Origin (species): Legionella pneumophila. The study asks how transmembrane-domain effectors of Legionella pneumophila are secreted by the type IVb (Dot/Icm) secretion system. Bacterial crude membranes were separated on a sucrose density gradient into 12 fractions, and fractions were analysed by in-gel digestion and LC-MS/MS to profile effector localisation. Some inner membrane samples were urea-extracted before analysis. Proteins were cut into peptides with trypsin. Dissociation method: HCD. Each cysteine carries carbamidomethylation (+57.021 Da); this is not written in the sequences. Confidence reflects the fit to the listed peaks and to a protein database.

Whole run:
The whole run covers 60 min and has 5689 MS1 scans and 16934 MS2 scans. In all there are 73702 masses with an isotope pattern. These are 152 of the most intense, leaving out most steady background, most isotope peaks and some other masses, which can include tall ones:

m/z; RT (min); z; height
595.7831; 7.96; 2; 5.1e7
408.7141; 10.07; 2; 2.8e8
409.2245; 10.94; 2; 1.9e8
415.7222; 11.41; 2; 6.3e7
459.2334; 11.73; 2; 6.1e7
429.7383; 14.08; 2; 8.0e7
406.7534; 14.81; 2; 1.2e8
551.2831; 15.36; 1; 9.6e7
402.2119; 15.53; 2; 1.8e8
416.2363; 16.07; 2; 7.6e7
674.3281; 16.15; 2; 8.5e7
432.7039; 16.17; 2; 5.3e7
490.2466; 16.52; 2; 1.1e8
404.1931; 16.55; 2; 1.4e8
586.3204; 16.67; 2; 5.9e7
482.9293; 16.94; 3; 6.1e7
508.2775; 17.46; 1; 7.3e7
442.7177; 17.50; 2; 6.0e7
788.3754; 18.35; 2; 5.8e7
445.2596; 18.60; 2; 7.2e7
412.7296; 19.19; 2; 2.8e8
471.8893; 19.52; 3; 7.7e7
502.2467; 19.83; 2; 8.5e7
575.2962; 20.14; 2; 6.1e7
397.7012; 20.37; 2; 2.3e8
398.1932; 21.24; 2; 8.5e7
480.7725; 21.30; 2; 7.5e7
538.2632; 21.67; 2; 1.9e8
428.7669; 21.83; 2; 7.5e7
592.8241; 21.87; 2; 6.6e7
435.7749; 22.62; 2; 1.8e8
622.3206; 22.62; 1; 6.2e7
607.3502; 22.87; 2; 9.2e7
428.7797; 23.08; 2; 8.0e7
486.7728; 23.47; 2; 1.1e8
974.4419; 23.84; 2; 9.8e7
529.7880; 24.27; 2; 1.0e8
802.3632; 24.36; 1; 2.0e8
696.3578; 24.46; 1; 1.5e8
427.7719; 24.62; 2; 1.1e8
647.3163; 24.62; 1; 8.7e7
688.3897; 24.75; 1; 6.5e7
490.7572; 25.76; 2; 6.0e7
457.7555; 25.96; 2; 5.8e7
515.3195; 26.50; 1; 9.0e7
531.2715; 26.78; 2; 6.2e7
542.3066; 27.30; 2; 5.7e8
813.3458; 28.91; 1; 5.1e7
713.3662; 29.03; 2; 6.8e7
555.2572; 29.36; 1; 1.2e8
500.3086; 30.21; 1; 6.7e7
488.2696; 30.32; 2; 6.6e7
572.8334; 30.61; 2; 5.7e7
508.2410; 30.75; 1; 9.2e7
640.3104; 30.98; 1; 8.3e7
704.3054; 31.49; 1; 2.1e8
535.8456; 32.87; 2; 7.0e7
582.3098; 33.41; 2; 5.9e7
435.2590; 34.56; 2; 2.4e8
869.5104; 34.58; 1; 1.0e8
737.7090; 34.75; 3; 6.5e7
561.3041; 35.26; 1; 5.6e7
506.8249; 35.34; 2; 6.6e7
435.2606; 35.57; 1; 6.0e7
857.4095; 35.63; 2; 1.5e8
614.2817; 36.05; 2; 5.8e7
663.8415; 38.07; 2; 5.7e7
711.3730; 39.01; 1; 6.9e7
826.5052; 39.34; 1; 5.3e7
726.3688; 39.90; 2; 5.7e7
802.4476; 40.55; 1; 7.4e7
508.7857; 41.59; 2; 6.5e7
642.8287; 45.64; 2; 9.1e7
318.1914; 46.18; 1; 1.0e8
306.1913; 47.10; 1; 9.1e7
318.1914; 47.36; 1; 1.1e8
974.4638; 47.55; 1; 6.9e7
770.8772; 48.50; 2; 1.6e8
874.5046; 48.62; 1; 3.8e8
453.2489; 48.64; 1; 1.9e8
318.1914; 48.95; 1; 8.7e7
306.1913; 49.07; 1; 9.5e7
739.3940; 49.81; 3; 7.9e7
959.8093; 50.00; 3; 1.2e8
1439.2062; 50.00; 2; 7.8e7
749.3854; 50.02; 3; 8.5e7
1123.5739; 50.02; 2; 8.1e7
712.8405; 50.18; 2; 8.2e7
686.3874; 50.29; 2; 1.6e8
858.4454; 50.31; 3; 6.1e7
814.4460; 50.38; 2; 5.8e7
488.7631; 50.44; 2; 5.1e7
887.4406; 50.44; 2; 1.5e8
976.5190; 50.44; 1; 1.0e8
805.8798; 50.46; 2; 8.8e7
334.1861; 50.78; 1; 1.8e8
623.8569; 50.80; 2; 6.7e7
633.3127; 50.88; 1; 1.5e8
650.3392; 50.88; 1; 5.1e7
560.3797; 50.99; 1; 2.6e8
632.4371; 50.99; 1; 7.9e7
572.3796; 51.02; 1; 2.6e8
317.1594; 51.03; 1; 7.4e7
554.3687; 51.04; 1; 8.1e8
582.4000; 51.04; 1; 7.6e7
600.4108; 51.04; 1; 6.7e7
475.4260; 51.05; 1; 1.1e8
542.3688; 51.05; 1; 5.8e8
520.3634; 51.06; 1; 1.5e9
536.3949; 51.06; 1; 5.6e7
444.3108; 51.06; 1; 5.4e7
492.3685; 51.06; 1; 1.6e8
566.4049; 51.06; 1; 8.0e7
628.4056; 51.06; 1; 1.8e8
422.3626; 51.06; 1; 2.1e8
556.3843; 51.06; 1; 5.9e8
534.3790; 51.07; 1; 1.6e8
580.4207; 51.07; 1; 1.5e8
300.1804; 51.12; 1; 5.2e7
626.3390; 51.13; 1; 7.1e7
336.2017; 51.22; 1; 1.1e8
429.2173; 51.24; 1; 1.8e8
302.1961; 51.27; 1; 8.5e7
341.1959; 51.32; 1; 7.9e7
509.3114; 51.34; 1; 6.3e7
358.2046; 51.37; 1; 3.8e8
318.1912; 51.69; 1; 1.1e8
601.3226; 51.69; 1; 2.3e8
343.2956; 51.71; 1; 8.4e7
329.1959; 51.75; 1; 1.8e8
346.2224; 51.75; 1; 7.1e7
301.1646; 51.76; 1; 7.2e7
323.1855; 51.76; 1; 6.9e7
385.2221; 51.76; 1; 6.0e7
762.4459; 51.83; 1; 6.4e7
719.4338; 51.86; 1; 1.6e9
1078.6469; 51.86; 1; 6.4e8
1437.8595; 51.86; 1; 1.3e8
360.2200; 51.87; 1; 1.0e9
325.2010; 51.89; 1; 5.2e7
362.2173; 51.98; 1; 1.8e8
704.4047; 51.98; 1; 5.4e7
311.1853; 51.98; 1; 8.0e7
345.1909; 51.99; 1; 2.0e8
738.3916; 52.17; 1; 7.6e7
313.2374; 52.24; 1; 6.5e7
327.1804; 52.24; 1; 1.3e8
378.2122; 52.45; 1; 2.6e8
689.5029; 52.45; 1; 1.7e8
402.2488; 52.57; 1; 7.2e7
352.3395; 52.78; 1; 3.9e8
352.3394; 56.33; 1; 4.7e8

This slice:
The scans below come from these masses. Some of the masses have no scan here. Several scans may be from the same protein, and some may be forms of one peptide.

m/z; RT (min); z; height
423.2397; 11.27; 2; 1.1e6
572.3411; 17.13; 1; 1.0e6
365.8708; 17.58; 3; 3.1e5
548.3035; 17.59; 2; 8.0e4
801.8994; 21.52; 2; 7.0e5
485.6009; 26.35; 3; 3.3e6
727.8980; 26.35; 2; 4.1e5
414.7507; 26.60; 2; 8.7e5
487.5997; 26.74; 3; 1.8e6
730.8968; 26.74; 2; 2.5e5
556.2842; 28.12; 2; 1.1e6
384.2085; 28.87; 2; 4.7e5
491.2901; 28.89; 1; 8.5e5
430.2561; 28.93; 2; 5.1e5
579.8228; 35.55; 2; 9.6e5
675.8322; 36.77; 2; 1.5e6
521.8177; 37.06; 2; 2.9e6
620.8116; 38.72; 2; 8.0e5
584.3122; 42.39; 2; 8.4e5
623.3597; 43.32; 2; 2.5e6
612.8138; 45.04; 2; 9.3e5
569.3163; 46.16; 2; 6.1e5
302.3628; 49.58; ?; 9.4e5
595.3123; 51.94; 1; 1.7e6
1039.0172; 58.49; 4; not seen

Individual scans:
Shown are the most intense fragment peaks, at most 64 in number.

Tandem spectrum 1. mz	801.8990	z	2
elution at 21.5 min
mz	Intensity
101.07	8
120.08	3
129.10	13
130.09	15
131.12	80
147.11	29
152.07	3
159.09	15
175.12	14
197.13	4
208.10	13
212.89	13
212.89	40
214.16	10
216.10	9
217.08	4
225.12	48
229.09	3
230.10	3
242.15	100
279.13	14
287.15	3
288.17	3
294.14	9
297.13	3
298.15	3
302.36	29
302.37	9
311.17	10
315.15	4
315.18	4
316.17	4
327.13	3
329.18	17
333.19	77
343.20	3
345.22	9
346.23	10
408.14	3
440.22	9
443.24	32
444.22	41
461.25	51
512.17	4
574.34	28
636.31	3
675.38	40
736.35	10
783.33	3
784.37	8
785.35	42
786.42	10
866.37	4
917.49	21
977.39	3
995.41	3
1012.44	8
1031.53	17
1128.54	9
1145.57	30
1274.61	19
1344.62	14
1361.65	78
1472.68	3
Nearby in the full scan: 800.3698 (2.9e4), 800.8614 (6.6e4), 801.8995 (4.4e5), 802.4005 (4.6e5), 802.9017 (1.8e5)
Leading candidate: LQSENNNQTIQWK
ID confidence: 99%
Fragment assignments:
101.07 Q immonium
129.10 y1-H2O
130.09 y1-NH3
147.11 y1
159.09 W immonium
214.16 a2
216.10 internal-QS
217.08 internal-SE
225.12 b2-NH3
229.09 internal-NN
242.15 b2
287.15 internal-QW-CO
311.17 b3-H2O
315.15 internal-QW
315.18 y2-H2O
316.17 y2-NH3
329.18 b3
333.19 y2
343.20 internal-QTI
440.22 b4-H2O
443.24 y3-H2O
444.22 y3-NH3
461.25 y3
574.34 y4
675.38 y5
736.35 y12-H2O(2+)
783.33 b7-NH3
786.42 y6-NH3
917.49 y7
1012.44 b9-NH3
1031.53 y8
1128.54 y9-NH3
1145.57 y9
1274.61 y10
1344.62 y11-NH3
1361.65 y11
1472.68 y12-NH3

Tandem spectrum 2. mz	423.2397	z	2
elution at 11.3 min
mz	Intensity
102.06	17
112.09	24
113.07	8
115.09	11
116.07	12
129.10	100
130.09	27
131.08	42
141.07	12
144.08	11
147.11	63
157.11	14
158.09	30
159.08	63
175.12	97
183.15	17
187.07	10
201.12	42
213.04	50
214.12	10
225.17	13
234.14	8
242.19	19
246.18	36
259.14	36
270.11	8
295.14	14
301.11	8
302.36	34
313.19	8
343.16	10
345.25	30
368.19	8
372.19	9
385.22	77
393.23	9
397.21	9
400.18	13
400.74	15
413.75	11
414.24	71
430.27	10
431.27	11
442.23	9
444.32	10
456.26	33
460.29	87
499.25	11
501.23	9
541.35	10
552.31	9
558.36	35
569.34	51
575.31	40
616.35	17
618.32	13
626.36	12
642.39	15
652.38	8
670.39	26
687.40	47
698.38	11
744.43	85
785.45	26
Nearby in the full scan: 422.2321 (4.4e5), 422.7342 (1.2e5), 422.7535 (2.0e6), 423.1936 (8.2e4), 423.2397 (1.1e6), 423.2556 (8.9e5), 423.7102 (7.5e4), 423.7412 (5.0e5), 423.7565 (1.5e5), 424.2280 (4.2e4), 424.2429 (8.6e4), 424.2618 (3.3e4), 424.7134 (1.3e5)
Leading candidate: TGENVVVK
ID confidence: 99%
Fragment assignments:
102.06 E immonium
129.10 y1-H2O
130.09 y1-NH3
131.08 a2
141.07 b2-H2O
147.11 y1
159.08 b2
246.18 y2
270.11 b3-H2O
301.11 internal-GEN
313.19 internal-NVV
343.16 internal-ENV
345.25 y3
400.18 internal-GENV
442.23 internal-ENVV
444.32 y4
501.23 b5
558.36 y5
687.40 y6
744.43 y7

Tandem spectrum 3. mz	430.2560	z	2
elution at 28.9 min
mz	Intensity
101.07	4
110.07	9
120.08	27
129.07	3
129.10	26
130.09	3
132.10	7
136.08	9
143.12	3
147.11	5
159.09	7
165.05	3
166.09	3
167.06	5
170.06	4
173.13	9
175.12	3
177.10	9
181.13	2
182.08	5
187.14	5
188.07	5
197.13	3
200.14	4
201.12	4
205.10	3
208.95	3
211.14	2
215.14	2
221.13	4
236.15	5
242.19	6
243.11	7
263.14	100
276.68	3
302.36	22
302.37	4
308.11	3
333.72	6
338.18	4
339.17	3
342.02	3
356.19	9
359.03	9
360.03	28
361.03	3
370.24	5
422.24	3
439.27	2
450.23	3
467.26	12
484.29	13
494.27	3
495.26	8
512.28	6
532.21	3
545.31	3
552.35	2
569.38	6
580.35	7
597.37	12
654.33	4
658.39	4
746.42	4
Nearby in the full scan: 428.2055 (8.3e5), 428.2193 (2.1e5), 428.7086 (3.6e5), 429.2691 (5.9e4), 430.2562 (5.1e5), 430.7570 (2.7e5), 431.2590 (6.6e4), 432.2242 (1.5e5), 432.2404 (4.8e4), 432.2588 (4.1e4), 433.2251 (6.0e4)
Leading candidate: LKQNLPF
ID confidence: 98%
Fragment assignments:
101.07 Q immonium
120.08 F immonium
166.09 y1
242.19 b2
263.14 y2
356.19 internal-QNL
370.24 b3
467.26 b4-NH3
484.29 b4
569.38 a5
580.35 b5-NH3
597.37 b5
746.42 y6

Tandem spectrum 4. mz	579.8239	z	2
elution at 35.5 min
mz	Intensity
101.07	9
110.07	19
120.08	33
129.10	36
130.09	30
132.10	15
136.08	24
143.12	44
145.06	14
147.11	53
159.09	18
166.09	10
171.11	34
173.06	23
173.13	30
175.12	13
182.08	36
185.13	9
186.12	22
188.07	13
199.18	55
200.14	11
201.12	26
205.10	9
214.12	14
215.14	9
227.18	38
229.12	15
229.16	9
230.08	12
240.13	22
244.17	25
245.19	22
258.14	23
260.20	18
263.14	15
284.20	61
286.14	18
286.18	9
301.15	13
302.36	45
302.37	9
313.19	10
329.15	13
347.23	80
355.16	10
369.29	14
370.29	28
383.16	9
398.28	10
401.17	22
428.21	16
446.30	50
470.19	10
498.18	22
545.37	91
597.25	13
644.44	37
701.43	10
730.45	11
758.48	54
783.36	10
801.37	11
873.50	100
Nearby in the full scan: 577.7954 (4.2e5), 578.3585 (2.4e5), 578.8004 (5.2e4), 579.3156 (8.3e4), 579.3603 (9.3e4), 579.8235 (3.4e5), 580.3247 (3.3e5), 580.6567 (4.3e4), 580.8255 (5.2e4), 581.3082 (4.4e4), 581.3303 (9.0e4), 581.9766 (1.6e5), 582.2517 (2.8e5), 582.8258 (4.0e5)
Leading candidate: N(deam)GLDNVVVSIK
ID confidence: 98%
Fragment assignments:
129.10 y1-H2O
130.09 y1-NH3
143.12 internal-GL-CO
145.06 a2
147.11 y1
171.11 internal-GL
173.06 b2
173.13 internal-SI-CO
186.12 internal-NV-CO
201.12 internal-SI
214.12 internal-NV
229.12 internal-LD
230.08 internal-DN
258.14 a3
260.20 y2
286.14 b3
286.18 internal-VVS
313.19 internal-NVV
329.15 internal-DNV
347.23 y3
383.16 b4-H2O
401.17 b4
428.21 internal-DNVV
446.30 y4
498.18 b5-NH3
545.37 y5
597.25 b6-NH3
644.44 y6
758.48 y7
873.50 y8

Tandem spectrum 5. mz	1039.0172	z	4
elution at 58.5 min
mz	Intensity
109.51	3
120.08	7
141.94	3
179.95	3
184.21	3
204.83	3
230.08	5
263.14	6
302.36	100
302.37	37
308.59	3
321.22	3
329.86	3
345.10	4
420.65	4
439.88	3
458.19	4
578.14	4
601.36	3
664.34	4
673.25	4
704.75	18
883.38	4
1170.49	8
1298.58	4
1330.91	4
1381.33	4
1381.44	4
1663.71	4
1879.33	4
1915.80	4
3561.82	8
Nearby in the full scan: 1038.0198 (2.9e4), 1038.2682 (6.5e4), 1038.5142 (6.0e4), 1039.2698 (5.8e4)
Leading candidate: no confident match

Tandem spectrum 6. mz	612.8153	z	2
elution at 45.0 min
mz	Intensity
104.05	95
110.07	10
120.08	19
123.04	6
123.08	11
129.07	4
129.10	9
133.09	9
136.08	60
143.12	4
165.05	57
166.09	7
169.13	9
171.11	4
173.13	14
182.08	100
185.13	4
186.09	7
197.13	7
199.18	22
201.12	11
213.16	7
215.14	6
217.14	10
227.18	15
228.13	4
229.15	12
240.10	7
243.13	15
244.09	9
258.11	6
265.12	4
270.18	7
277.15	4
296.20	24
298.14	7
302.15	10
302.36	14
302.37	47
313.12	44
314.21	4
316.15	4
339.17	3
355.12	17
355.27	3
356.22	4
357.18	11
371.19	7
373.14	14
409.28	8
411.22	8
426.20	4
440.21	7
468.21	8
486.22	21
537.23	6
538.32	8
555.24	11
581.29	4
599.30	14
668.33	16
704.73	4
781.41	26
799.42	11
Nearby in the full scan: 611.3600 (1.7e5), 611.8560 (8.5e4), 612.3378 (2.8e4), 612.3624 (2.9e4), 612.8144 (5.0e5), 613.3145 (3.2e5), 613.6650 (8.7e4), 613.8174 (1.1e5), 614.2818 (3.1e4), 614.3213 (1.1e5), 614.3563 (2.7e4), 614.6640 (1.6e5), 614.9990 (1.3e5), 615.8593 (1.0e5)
Leading candidate: LIEQDLSIMY
ID confidence: 50%
Runners-up: IIEQDLSIMY (confidence 50%)
The I/L forms fit the peaks equally well.
Fragment assignments (first sequence):
104.05 M immonium
136.08 Y immonium
173.13 internal-LS-CO
182.08 y1
199.18 a2
201.12 internal-LS
215.14 internal-IE-CO
227.18 b2
240.10 internal-EQ-H2O
243.13 internal-IE
244.09 internal-QD
258.11 internal-EQ
296.20 internal-LSI-H2O
298.14 internal-DLS-H2O
313.12 y2
314.21 internal-LSI
316.15 internal-DLS
355.12 internal-EQD-H2O
356.22 b3
357.18 internal-QDL
371.19 internal-IEQ
373.14 internal-EQD
486.22 internal-IEQD
581.29 b5-H2O
599.30 b5
781.41 b7-H2O
799.42 b7

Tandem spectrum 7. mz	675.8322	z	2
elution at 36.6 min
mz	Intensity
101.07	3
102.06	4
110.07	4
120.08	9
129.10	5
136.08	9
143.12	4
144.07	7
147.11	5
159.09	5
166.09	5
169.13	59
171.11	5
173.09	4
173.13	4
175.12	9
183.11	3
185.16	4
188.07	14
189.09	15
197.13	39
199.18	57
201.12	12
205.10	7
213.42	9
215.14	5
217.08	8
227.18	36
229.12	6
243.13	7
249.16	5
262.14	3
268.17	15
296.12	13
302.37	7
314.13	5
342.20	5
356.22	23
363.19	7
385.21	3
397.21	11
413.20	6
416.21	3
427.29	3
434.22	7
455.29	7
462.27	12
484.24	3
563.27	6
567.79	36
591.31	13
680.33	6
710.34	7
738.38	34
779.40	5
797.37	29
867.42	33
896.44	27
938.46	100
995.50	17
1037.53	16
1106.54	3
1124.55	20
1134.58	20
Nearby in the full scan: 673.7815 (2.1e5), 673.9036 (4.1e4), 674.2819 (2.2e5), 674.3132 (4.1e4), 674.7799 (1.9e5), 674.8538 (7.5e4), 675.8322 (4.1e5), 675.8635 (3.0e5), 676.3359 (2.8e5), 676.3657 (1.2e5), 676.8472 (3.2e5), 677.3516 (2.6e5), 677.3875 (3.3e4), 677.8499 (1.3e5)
Leading candidate: DTPVAEFESSIR
ID confidence: 99%
Fragment assignments:
102.06 E immonium
120.08 F immonium
175.12 y1
189.09 a2
217.08 b2
268.17 internal-PVA
296.12 b3-H2O
314.13 b3
385.21 a4
397.21 internal-PVAE
413.20 b4
462.27 y4
484.24 b5
567.79 y10(2+)
591.31 y5
738.38 y6
867.42 y7
938.46 y8
1037.53 y9
1134.58 y10
Likely interfering peptide: LLEVVSFEATDK, 2+, precursor 675.86. Ions: y1 147.11, b2 227.18, y2 262.14, b3 356.22, y3 363.19, y4 434.22, b4 455.29, y5 563.27, y6 710.34, y7 797.37, y8 896.44, y9 995.50, y10 1124.55

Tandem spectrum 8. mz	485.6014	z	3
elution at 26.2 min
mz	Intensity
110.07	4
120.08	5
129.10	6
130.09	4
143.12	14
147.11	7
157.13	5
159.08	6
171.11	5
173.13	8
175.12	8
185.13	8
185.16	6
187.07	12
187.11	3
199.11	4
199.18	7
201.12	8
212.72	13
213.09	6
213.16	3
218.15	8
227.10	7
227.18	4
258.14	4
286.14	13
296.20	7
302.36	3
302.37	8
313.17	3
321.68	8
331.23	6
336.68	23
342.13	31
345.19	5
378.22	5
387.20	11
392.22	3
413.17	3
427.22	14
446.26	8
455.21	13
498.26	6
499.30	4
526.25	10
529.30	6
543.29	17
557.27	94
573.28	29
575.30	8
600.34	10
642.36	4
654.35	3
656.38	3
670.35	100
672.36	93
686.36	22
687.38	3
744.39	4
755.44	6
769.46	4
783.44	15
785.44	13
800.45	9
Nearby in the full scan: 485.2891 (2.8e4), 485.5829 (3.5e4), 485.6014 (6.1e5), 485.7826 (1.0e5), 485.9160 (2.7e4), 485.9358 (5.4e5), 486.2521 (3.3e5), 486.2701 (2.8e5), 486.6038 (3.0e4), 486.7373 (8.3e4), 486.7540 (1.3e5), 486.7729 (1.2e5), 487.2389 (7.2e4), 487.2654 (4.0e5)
Leading candidate: STRPDILPEDIAK
ID confidence: 99%
Fragment assignments:
129.10 y1-H2O
130.09 y1-NH3
147.11 y1
157.13 internal-IA-CO
185.13 internal-IA
199.11 internal-PE-CO
199.18 internal-IL-CO
201.12 y2-NH3
213.09 internal-PD
218.15 y2
227.10 internal-PE
227.18 internal-IL
331.23 y3
336.68 y6(2+)
342.13 internal-PED
345.19 b3
392.22 b7(2+)
446.26 y4
455.21 internal-LPED
526.25 internal-PEDIA
557.27 b5
575.30 y5
642.36 a6
654.35 y6-H2O
670.35 b6
672.36 y6
755.44 a7
783.44 b7
785.44 y7

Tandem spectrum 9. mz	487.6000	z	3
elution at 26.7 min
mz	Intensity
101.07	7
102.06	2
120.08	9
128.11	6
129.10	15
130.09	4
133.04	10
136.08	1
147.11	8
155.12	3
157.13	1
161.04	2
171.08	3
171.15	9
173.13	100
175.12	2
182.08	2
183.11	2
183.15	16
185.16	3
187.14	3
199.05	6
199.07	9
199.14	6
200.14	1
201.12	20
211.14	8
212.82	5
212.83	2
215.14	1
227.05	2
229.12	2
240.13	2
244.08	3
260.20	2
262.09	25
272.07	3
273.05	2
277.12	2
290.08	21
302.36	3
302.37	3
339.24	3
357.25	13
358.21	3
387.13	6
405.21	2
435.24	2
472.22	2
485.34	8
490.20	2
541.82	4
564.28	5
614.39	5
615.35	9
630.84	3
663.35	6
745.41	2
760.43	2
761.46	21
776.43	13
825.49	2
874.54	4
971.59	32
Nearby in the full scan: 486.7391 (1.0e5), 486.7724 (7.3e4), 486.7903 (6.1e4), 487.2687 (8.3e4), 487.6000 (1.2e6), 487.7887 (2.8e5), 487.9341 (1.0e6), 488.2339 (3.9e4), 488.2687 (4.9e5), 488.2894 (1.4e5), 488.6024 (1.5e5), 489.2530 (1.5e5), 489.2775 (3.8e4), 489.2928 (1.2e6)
Leading candidate: TVCEPIFEKPLK
ID confidence: 99%
Fragment assignments:
102.06 E immonium
120.08 F immonium
129.10 y1-H2O
130.09 y1-NH3
133.04 C(cam) immonium
147.11 y1
173.13 a2
183.11 b2-H2O
183.15 internal-PI-CO
201.12 b2
211.14 internal-PI
260.20 y2
262.09 internal-CE-CO
272.07 internal-CE-H2O
277.12 internal-FE
290.08 internal-CE
339.24 y3-H2O
357.25 y3
358.21 internal-PIF
387.13 internal-CEP
405.21 internal-FEK
485.34 y4
490.20 b4
541.82 y9-H2O(2+)
614.39 y5
615.35 internal-PIFEK
630.84 y10(2+)
761.46 y6
874.54 y7
971.59 y8

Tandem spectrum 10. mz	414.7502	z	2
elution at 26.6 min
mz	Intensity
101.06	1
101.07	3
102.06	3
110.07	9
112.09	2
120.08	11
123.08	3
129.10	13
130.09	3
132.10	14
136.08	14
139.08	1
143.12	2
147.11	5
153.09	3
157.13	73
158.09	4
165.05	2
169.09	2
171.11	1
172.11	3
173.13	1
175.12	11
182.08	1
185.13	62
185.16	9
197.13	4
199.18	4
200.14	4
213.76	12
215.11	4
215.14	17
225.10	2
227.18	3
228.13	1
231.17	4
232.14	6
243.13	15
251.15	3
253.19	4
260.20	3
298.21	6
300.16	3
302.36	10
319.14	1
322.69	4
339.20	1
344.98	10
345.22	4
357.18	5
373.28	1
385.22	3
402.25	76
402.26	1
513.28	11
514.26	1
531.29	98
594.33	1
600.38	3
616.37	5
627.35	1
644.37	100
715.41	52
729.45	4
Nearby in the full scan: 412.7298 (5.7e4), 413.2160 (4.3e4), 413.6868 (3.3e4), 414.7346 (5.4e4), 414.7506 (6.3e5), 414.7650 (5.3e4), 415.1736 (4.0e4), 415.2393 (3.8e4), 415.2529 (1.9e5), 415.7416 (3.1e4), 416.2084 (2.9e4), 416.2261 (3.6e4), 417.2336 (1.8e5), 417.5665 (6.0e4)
Leading candidate: LAIEGLGR
ID confidence: 99%
Fragment assignments:
102.06 E immonium
112.09 R-NH3 immonium
143.12 internal-GL-CO
157.13 a2
158.09 y1-NH3
171.11 internal-GL
175.12 y1
185.13 b2
215.11 y2-NH3
215.14 internal-IE-CO
228.13 internal-GLG
232.14 y2
243.13 internal-IE
298.21 b3
300.16 internal-IEG
322.69 y6(2+)
345.22 y3
357.18 internal-EGLG
385.22 y4-NH3
402.25 y4
513.28 y5-H2O
514.26 y5-NH3
531.29 y5
627.35 y6-NH3
644.37 y6
715.41 y7

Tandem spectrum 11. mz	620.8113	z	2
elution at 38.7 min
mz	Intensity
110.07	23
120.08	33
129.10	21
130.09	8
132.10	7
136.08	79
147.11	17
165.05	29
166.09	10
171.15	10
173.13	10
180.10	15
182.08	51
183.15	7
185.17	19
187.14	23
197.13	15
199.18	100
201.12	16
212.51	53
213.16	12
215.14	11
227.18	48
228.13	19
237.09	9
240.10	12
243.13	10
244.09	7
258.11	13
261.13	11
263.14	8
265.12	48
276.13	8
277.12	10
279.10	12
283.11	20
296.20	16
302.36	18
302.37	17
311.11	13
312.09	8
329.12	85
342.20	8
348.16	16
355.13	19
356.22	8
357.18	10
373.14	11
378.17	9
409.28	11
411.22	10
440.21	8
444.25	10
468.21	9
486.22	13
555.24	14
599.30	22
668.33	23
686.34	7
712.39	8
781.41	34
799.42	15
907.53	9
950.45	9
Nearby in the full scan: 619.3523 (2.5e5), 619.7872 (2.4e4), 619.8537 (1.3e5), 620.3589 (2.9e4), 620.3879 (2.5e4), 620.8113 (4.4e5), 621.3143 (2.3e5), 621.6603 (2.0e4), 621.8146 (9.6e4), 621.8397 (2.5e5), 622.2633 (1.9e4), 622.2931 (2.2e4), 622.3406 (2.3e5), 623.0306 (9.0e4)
Leading candidate: LIEQDLSIM(ox)Y
ID confidence: 50%
Runners-up: IIEQDLSIM(ox)Y (confidence 50%)
The I/L forms fit the peaks equally well.
Fragment assignments (first sequence):
136.08 Y immonium
182.08 y1
199.18 a2
227.18 b2
265.12 y2-CH4SO
311.11 y2-H2O
329.12 y2
348.16 internal-SIM(ox)
355.13 internal-EQD-H2O
356.22 b3
357.18 internal-QDL
373.14 internal-EQD
486.22 internal-IEQD
599.30 b5
712.39 b6
781.41 b7-H2O
799.42 b7
950.45 y8-CH4SO

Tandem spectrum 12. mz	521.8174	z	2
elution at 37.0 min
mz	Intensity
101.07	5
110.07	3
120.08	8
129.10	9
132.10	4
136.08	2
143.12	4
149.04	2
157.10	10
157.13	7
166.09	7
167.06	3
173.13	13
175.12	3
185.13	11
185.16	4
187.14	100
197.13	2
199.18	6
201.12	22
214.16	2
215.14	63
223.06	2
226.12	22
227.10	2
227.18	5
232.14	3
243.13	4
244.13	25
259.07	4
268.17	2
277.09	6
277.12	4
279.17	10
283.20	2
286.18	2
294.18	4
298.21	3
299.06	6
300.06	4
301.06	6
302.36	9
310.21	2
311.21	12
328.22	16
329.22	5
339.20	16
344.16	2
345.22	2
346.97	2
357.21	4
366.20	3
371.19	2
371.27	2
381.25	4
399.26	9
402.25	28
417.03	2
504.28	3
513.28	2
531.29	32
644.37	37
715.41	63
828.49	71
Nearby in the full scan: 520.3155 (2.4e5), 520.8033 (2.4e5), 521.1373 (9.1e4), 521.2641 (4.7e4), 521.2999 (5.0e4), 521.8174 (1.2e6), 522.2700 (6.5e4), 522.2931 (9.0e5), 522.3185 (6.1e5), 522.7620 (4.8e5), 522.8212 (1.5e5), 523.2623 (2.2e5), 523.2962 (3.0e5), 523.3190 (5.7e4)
Relative to scan 10, the neutral mass is about 214.13 Da heavier. Shared peaks include scan 10's y1, y2, y3, y4, y5, y6 and y7. Shifted by that mass: scan 10's b2 to 399.26 (b4 here).
Leading candidate: TLLAIEGLGR
ID confidence: 99%
Fragment assignments:
157.13 internal-LA-CO
175.12 y1
185.13 internal-LA
187.14 a2
197.13 b2-H2O
199.18 internal-LL-CO
215.14 b2
227.18 internal-LL
232.14 y2
243.13 internal-IE
298.21 internal-LLA
310.21 b3-H2O
328.22 b3
345.22 y3
371.19 internal-AIEG
371.27 a4
381.25 b4-H2O
399.26 b4
402.25 y4
513.28 y5-H2O
531.29 y5
644.37 y6
715.41 y7
828.49 y8

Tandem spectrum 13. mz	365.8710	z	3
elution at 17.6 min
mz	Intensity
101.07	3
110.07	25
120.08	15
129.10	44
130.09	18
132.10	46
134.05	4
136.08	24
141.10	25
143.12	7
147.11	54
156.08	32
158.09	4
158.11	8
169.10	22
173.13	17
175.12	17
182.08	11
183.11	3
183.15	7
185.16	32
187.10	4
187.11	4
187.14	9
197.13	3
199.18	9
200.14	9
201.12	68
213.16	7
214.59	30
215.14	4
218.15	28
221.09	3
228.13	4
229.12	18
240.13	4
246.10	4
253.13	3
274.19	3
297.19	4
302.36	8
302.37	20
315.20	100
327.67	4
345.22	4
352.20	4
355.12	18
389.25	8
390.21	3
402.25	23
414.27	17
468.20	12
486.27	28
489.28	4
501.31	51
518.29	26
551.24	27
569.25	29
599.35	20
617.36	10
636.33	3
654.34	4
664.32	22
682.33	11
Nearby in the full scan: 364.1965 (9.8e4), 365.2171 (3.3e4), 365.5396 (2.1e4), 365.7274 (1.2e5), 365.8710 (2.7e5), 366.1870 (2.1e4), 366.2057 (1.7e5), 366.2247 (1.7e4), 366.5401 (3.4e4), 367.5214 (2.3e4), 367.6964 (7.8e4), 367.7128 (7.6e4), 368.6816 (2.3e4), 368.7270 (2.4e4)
Leading candidate: GCHITIVPAK
ID confidence: 98%
Fragment assignments:
110.07 H immonium
129.10 y1-H2O
130.09 y1-NH3
141.10 internal-PA-CO
147.11 y1
158.11 y3(2+)
169.10 internal-PA
185.16 internal-IV-CO
187.14 internal-IT-CO
197.13 internal-VP
200.14 y2-H2O
201.12 y2-NH3
213.16 internal-IV
215.14 internal-IT
218.15 y2
297.19 y3-H2O
315.20 y3
352.20 internal-HIT
355.12 b3
414.27 y4
468.20 b4
551.24 b5-H2O
569.25 b5
654.34 a6
664.32 b6-H2O
682.33 b6

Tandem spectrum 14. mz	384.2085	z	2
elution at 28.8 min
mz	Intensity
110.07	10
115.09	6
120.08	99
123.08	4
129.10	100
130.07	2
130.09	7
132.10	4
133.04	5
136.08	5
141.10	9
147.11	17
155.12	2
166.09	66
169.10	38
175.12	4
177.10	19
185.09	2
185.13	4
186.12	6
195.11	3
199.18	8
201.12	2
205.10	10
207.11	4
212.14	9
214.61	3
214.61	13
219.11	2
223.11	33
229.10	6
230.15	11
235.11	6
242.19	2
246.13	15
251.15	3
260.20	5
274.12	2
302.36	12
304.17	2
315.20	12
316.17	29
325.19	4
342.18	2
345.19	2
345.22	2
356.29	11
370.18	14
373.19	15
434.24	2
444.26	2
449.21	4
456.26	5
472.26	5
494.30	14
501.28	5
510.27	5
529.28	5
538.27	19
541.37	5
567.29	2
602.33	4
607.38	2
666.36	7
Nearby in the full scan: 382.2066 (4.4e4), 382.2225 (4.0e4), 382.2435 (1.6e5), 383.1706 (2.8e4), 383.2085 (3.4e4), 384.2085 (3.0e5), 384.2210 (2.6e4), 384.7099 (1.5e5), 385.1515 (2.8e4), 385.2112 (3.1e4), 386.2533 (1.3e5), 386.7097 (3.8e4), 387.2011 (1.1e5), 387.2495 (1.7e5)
Leading candidate: TKPAFGF
ID confidence: 95%
Fragment assignments:
120.08 F immonium
166.09 y1
205.10 y2-H2O
212.14 b2-H2O
223.11 y2
230.15 b2
316.17 internal-PAF
370.18 y3
373.19 internal-PAFG
444.26 internal-KPAF
538.27 y5
602.33 b6
666.36 y6

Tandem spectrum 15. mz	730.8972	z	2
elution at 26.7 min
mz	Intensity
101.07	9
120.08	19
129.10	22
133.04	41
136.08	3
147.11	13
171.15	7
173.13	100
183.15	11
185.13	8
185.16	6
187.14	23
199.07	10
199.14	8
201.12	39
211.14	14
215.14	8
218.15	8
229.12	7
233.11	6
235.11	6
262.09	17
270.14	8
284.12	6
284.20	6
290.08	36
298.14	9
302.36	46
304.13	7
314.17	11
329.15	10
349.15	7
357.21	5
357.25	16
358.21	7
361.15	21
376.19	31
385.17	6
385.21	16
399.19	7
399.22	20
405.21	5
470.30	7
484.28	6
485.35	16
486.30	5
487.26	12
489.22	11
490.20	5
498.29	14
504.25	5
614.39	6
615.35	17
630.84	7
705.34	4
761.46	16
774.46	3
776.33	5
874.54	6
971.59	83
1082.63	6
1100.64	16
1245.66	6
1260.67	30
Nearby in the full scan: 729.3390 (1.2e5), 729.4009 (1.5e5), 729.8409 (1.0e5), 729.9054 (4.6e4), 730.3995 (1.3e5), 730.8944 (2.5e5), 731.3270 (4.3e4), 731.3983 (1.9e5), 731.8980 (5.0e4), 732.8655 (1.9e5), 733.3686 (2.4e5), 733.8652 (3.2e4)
Same neutral mass as scan 9, at another charge and at about the same time. Shared peaks include scan 9's y1, y3, y4, y5, y6, y7, y8 and y10(2+).
Leading candidate: TVCEPIFEKPLK
ID confidence: 99%
Fragment assignments:
120.08 F immonium
129.10 y1-H2O
133.04 C(cam) immonium
147.11 y1
173.13 a2
183.15 internal-PI-CO
201.12 b2
211.14 internal-PI
262.09 internal-CE-CO
290.08 internal-CE
357.25 y3
358.21 internal-PIF
361.15 b3
405.21 internal-FEK
485.35 y4
486.30 y8(2+)
487.26 internal-EPIF
490.20 b4
614.39 y5
615.35 internal-PIFEK
630.84 y10(2+)
761.46 y6
874.54 y7
971.59 y8
1082.63 y9-H2O
1100.64 y9
1260.67 y10

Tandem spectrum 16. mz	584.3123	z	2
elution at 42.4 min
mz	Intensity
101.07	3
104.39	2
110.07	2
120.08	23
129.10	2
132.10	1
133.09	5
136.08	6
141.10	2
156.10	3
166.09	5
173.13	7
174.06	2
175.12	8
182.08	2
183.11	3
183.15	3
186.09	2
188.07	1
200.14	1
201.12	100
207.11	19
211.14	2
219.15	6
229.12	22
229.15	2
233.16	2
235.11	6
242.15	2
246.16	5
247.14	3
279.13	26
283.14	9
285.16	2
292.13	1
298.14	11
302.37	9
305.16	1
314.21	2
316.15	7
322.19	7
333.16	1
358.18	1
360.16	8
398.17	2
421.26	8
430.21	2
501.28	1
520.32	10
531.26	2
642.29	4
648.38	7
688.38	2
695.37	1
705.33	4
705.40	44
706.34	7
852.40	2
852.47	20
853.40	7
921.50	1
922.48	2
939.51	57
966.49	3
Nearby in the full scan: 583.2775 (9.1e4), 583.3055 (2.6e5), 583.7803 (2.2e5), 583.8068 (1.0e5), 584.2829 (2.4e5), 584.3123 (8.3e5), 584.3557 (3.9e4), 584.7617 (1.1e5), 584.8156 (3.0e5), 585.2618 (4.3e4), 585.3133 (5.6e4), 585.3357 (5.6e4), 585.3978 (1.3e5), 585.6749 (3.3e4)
Leading candidate: DISFGQVVFR
ID confidence: 99%
Fragment assignments:
101.07 Q immonium
120.08 F immonium
175.12 y1
186.09 internal-GQ
201.12 a2
207.11 internal-SF-CO
219.15 internal-VF-CO
229.12 b2
235.11 internal-SF
247.14 internal-VF
285.16 internal-GQV
292.13 internal-SFG
298.14 b3-H2O
305.16 y2-NH3
316.15 b3
322.19 y2
333.16 internal-FGQ
421.26 y3
520.32 y4
648.38 y5
688.38 y6-NH3
705.40 y6
852.47 y7
921.50 y8-H2O
922.48 y8-NH3
939.51 y8

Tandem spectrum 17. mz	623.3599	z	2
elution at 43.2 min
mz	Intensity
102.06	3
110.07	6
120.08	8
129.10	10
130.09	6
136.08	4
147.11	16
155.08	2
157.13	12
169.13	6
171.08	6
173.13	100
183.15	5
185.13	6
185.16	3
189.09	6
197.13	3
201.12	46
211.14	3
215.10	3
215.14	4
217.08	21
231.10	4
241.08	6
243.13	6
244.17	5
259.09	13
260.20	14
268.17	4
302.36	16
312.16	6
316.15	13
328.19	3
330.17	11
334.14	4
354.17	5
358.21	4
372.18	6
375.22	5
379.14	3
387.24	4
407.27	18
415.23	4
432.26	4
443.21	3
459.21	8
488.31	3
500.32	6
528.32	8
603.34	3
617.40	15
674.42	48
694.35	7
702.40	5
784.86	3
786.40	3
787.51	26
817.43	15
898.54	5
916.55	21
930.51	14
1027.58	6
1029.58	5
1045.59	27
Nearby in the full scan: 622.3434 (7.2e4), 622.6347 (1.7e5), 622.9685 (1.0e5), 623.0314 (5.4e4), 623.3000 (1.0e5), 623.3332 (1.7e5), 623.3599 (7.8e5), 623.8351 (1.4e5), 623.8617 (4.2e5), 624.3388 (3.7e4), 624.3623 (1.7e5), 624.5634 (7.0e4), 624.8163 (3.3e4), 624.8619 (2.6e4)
Leading candidate: SLEELGPIFIK
ID confidence: 99%
Fragment assignments:
102.06 E immonium
120.08 F immonium
129.10 y1-H2O
130.09 y1-NH3
147.11 y1
155.08 internal-GP
173.13 a2
183.15 internal-PI-CO
201.12 b2
211.14 internal-PI
215.14 internal-LE-CO
231.10 internal-EE-CO
241.08 internal-EE-H2O
243.13 internal-LE
259.09 internal-EE
260.20 y2
268.17 internal-LGP
312.16 b3-H2O
330.17 b3
354.17 internal-LEE-H2O
358.21 internal-PIF
372.18 internal-LEE
407.27 y3
415.23 internal-GPIF
459.21 b4
617.40 y5
674.42 y6
787.51 y7
898.54 y8-H2O
916.55 y8
1027.58 y9-H2O
1045.59 y9

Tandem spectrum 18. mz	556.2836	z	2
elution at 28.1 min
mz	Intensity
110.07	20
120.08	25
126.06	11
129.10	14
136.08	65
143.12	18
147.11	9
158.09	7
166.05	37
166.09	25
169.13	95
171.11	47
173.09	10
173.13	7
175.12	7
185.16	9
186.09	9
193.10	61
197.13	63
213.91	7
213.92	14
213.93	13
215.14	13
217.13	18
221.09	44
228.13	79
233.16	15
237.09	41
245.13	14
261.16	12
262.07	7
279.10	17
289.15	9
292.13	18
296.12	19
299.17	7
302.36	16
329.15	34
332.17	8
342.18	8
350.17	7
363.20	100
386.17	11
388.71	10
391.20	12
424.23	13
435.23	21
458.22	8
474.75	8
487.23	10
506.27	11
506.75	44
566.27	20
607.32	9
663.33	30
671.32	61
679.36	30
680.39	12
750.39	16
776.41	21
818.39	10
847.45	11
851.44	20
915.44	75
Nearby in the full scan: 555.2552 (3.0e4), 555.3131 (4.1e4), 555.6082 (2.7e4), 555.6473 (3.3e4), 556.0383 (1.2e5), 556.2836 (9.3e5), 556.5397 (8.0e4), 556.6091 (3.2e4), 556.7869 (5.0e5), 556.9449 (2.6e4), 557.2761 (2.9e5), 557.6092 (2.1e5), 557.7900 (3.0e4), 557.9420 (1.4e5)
Leading candidate: VPPFPSHIAM(ox)
ID confidence: 99%
Fragment assignments:
110.07 H immonium
120.08 F immonium
166.05 y1
169.13 a2
173.09 y2-CH4SO
197.13 b2
237.09 y2
332.17 y3-H2O
342.18 internal-PPF
350.17 y3
435.23 internal-PSHI
458.22 y8(2+)
474.75 y9-CH4SO(2+)
487.23 y4
506.27 internal-PSHIA
506.75 y9(2+)
566.27 internal-PFPSH
607.32 b6-H2O
663.33 internal-PPFPSH
671.32 y6
679.36 internal-PFPSHI
818.39 y7
851.44 y8-CH4SO
915.44 y8

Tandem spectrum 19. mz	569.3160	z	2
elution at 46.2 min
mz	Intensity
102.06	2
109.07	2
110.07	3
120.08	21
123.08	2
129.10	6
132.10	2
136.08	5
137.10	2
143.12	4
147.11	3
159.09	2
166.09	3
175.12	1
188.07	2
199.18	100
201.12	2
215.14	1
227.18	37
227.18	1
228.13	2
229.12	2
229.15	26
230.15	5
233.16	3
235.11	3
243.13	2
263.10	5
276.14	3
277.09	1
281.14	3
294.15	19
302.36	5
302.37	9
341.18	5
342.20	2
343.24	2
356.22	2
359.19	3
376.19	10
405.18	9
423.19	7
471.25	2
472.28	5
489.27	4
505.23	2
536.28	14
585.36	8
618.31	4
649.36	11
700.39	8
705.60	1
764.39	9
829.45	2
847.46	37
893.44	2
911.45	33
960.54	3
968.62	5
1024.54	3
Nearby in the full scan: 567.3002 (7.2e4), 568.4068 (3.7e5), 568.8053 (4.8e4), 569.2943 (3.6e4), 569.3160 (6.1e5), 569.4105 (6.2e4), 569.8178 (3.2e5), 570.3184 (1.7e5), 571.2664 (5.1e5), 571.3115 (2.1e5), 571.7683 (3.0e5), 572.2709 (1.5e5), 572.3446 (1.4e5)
Leading candidate: LIFDILEM(ox)K
ID confidence: 99%
Fragment assignments:
102.06 E immonium
120.08 F immonium
129.10 y1-H2O
147.11 y1
199.18 a2
201.12 internal-DI-CO
215.14 internal-LE-CO
227.18 b2
229.12 internal-DI
230.15 y2-CH4SO
235.11 internal-FD-CO
243.13 internal-LE
263.10 internal-FD
276.14 y2-H2O
277.09 internal-EM(ox)
294.15 y2
342.20 internal-DIL
356.22 internal-ILE
359.19 y3-CH4SO
376.19 internal-IFD
405.18 y3-H2O
423.19 y3
471.25 internal-DILE
472.28 y4-CH4SO
489.27 b4
536.28 y4
585.36 y5-CH4SO
649.36 y5
700.39 y6-CH4SO
764.39 y6
847.46 y7-CH4SO
893.44 y7-H2O
911.45 y7
960.54 y8-CH4SO
1024.54 y8

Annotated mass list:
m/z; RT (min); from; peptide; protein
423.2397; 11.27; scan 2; TGENVVVK; ubiB
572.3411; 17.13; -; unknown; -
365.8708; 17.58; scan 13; GCHITIVPAK; carA
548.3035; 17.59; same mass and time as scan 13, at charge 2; GCHITIVPAK; carA
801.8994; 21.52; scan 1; LQSENNNQTIQWK; ubiB
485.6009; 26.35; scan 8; STRPDILPEDIAK; ubiB
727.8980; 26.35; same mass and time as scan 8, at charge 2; STRPDILPEDIAK; ubiB
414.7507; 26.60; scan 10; LAIEGLGR; ubiB
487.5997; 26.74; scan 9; TVCEPIFEKPLK; ubiB
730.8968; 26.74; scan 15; TVCEPIFEKPLK; ubiB
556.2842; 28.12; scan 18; VPPFPSHIAM(ox); ubiB
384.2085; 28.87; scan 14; TKPAFGF; carA
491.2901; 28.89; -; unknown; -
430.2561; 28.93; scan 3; LKQNLPF; ubiB
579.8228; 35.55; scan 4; N(deam)GLDNVVVSIK; ubiB
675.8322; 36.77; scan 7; DTPVAEFESSIR; ubiB
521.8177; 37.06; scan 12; TLLAIEGLGR; ubiB
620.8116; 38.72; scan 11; LIEQDLSIM(ox)Y (I or L uncertain); ubiB
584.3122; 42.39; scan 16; DISFGQVVFR; ubiB
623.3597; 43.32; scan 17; SLEELGPIFIK; ubiB
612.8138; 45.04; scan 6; LIEQDLSIMY (I or L uncertain); ubiB
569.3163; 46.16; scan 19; LIFDILEM(ox)K; ubiB
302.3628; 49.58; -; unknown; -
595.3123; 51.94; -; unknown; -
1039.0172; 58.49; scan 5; unknown; -

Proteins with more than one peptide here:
- Scans 1, 2, 3, 4, 6, 7, 8, 9, 10, 11, 12, 15, 16, 17, 18 and 19: 14 peptides of Probable protein kinase UbiB (ubiB, A0AAN5PFH8). These scans cover residues 20-30, 61-71, 77-89, 98-107, 145-152, 161-170, 352-385, 407-416, 449-455, 466-474 and 487-499 of its 549 residues.
- Scans 13 and 14: 2 peptides of Carbamoyl phosphate synthase small chain (carA, Q5ZTY5). These scans cover residues 211-220 and 343-349 of its 374 residues.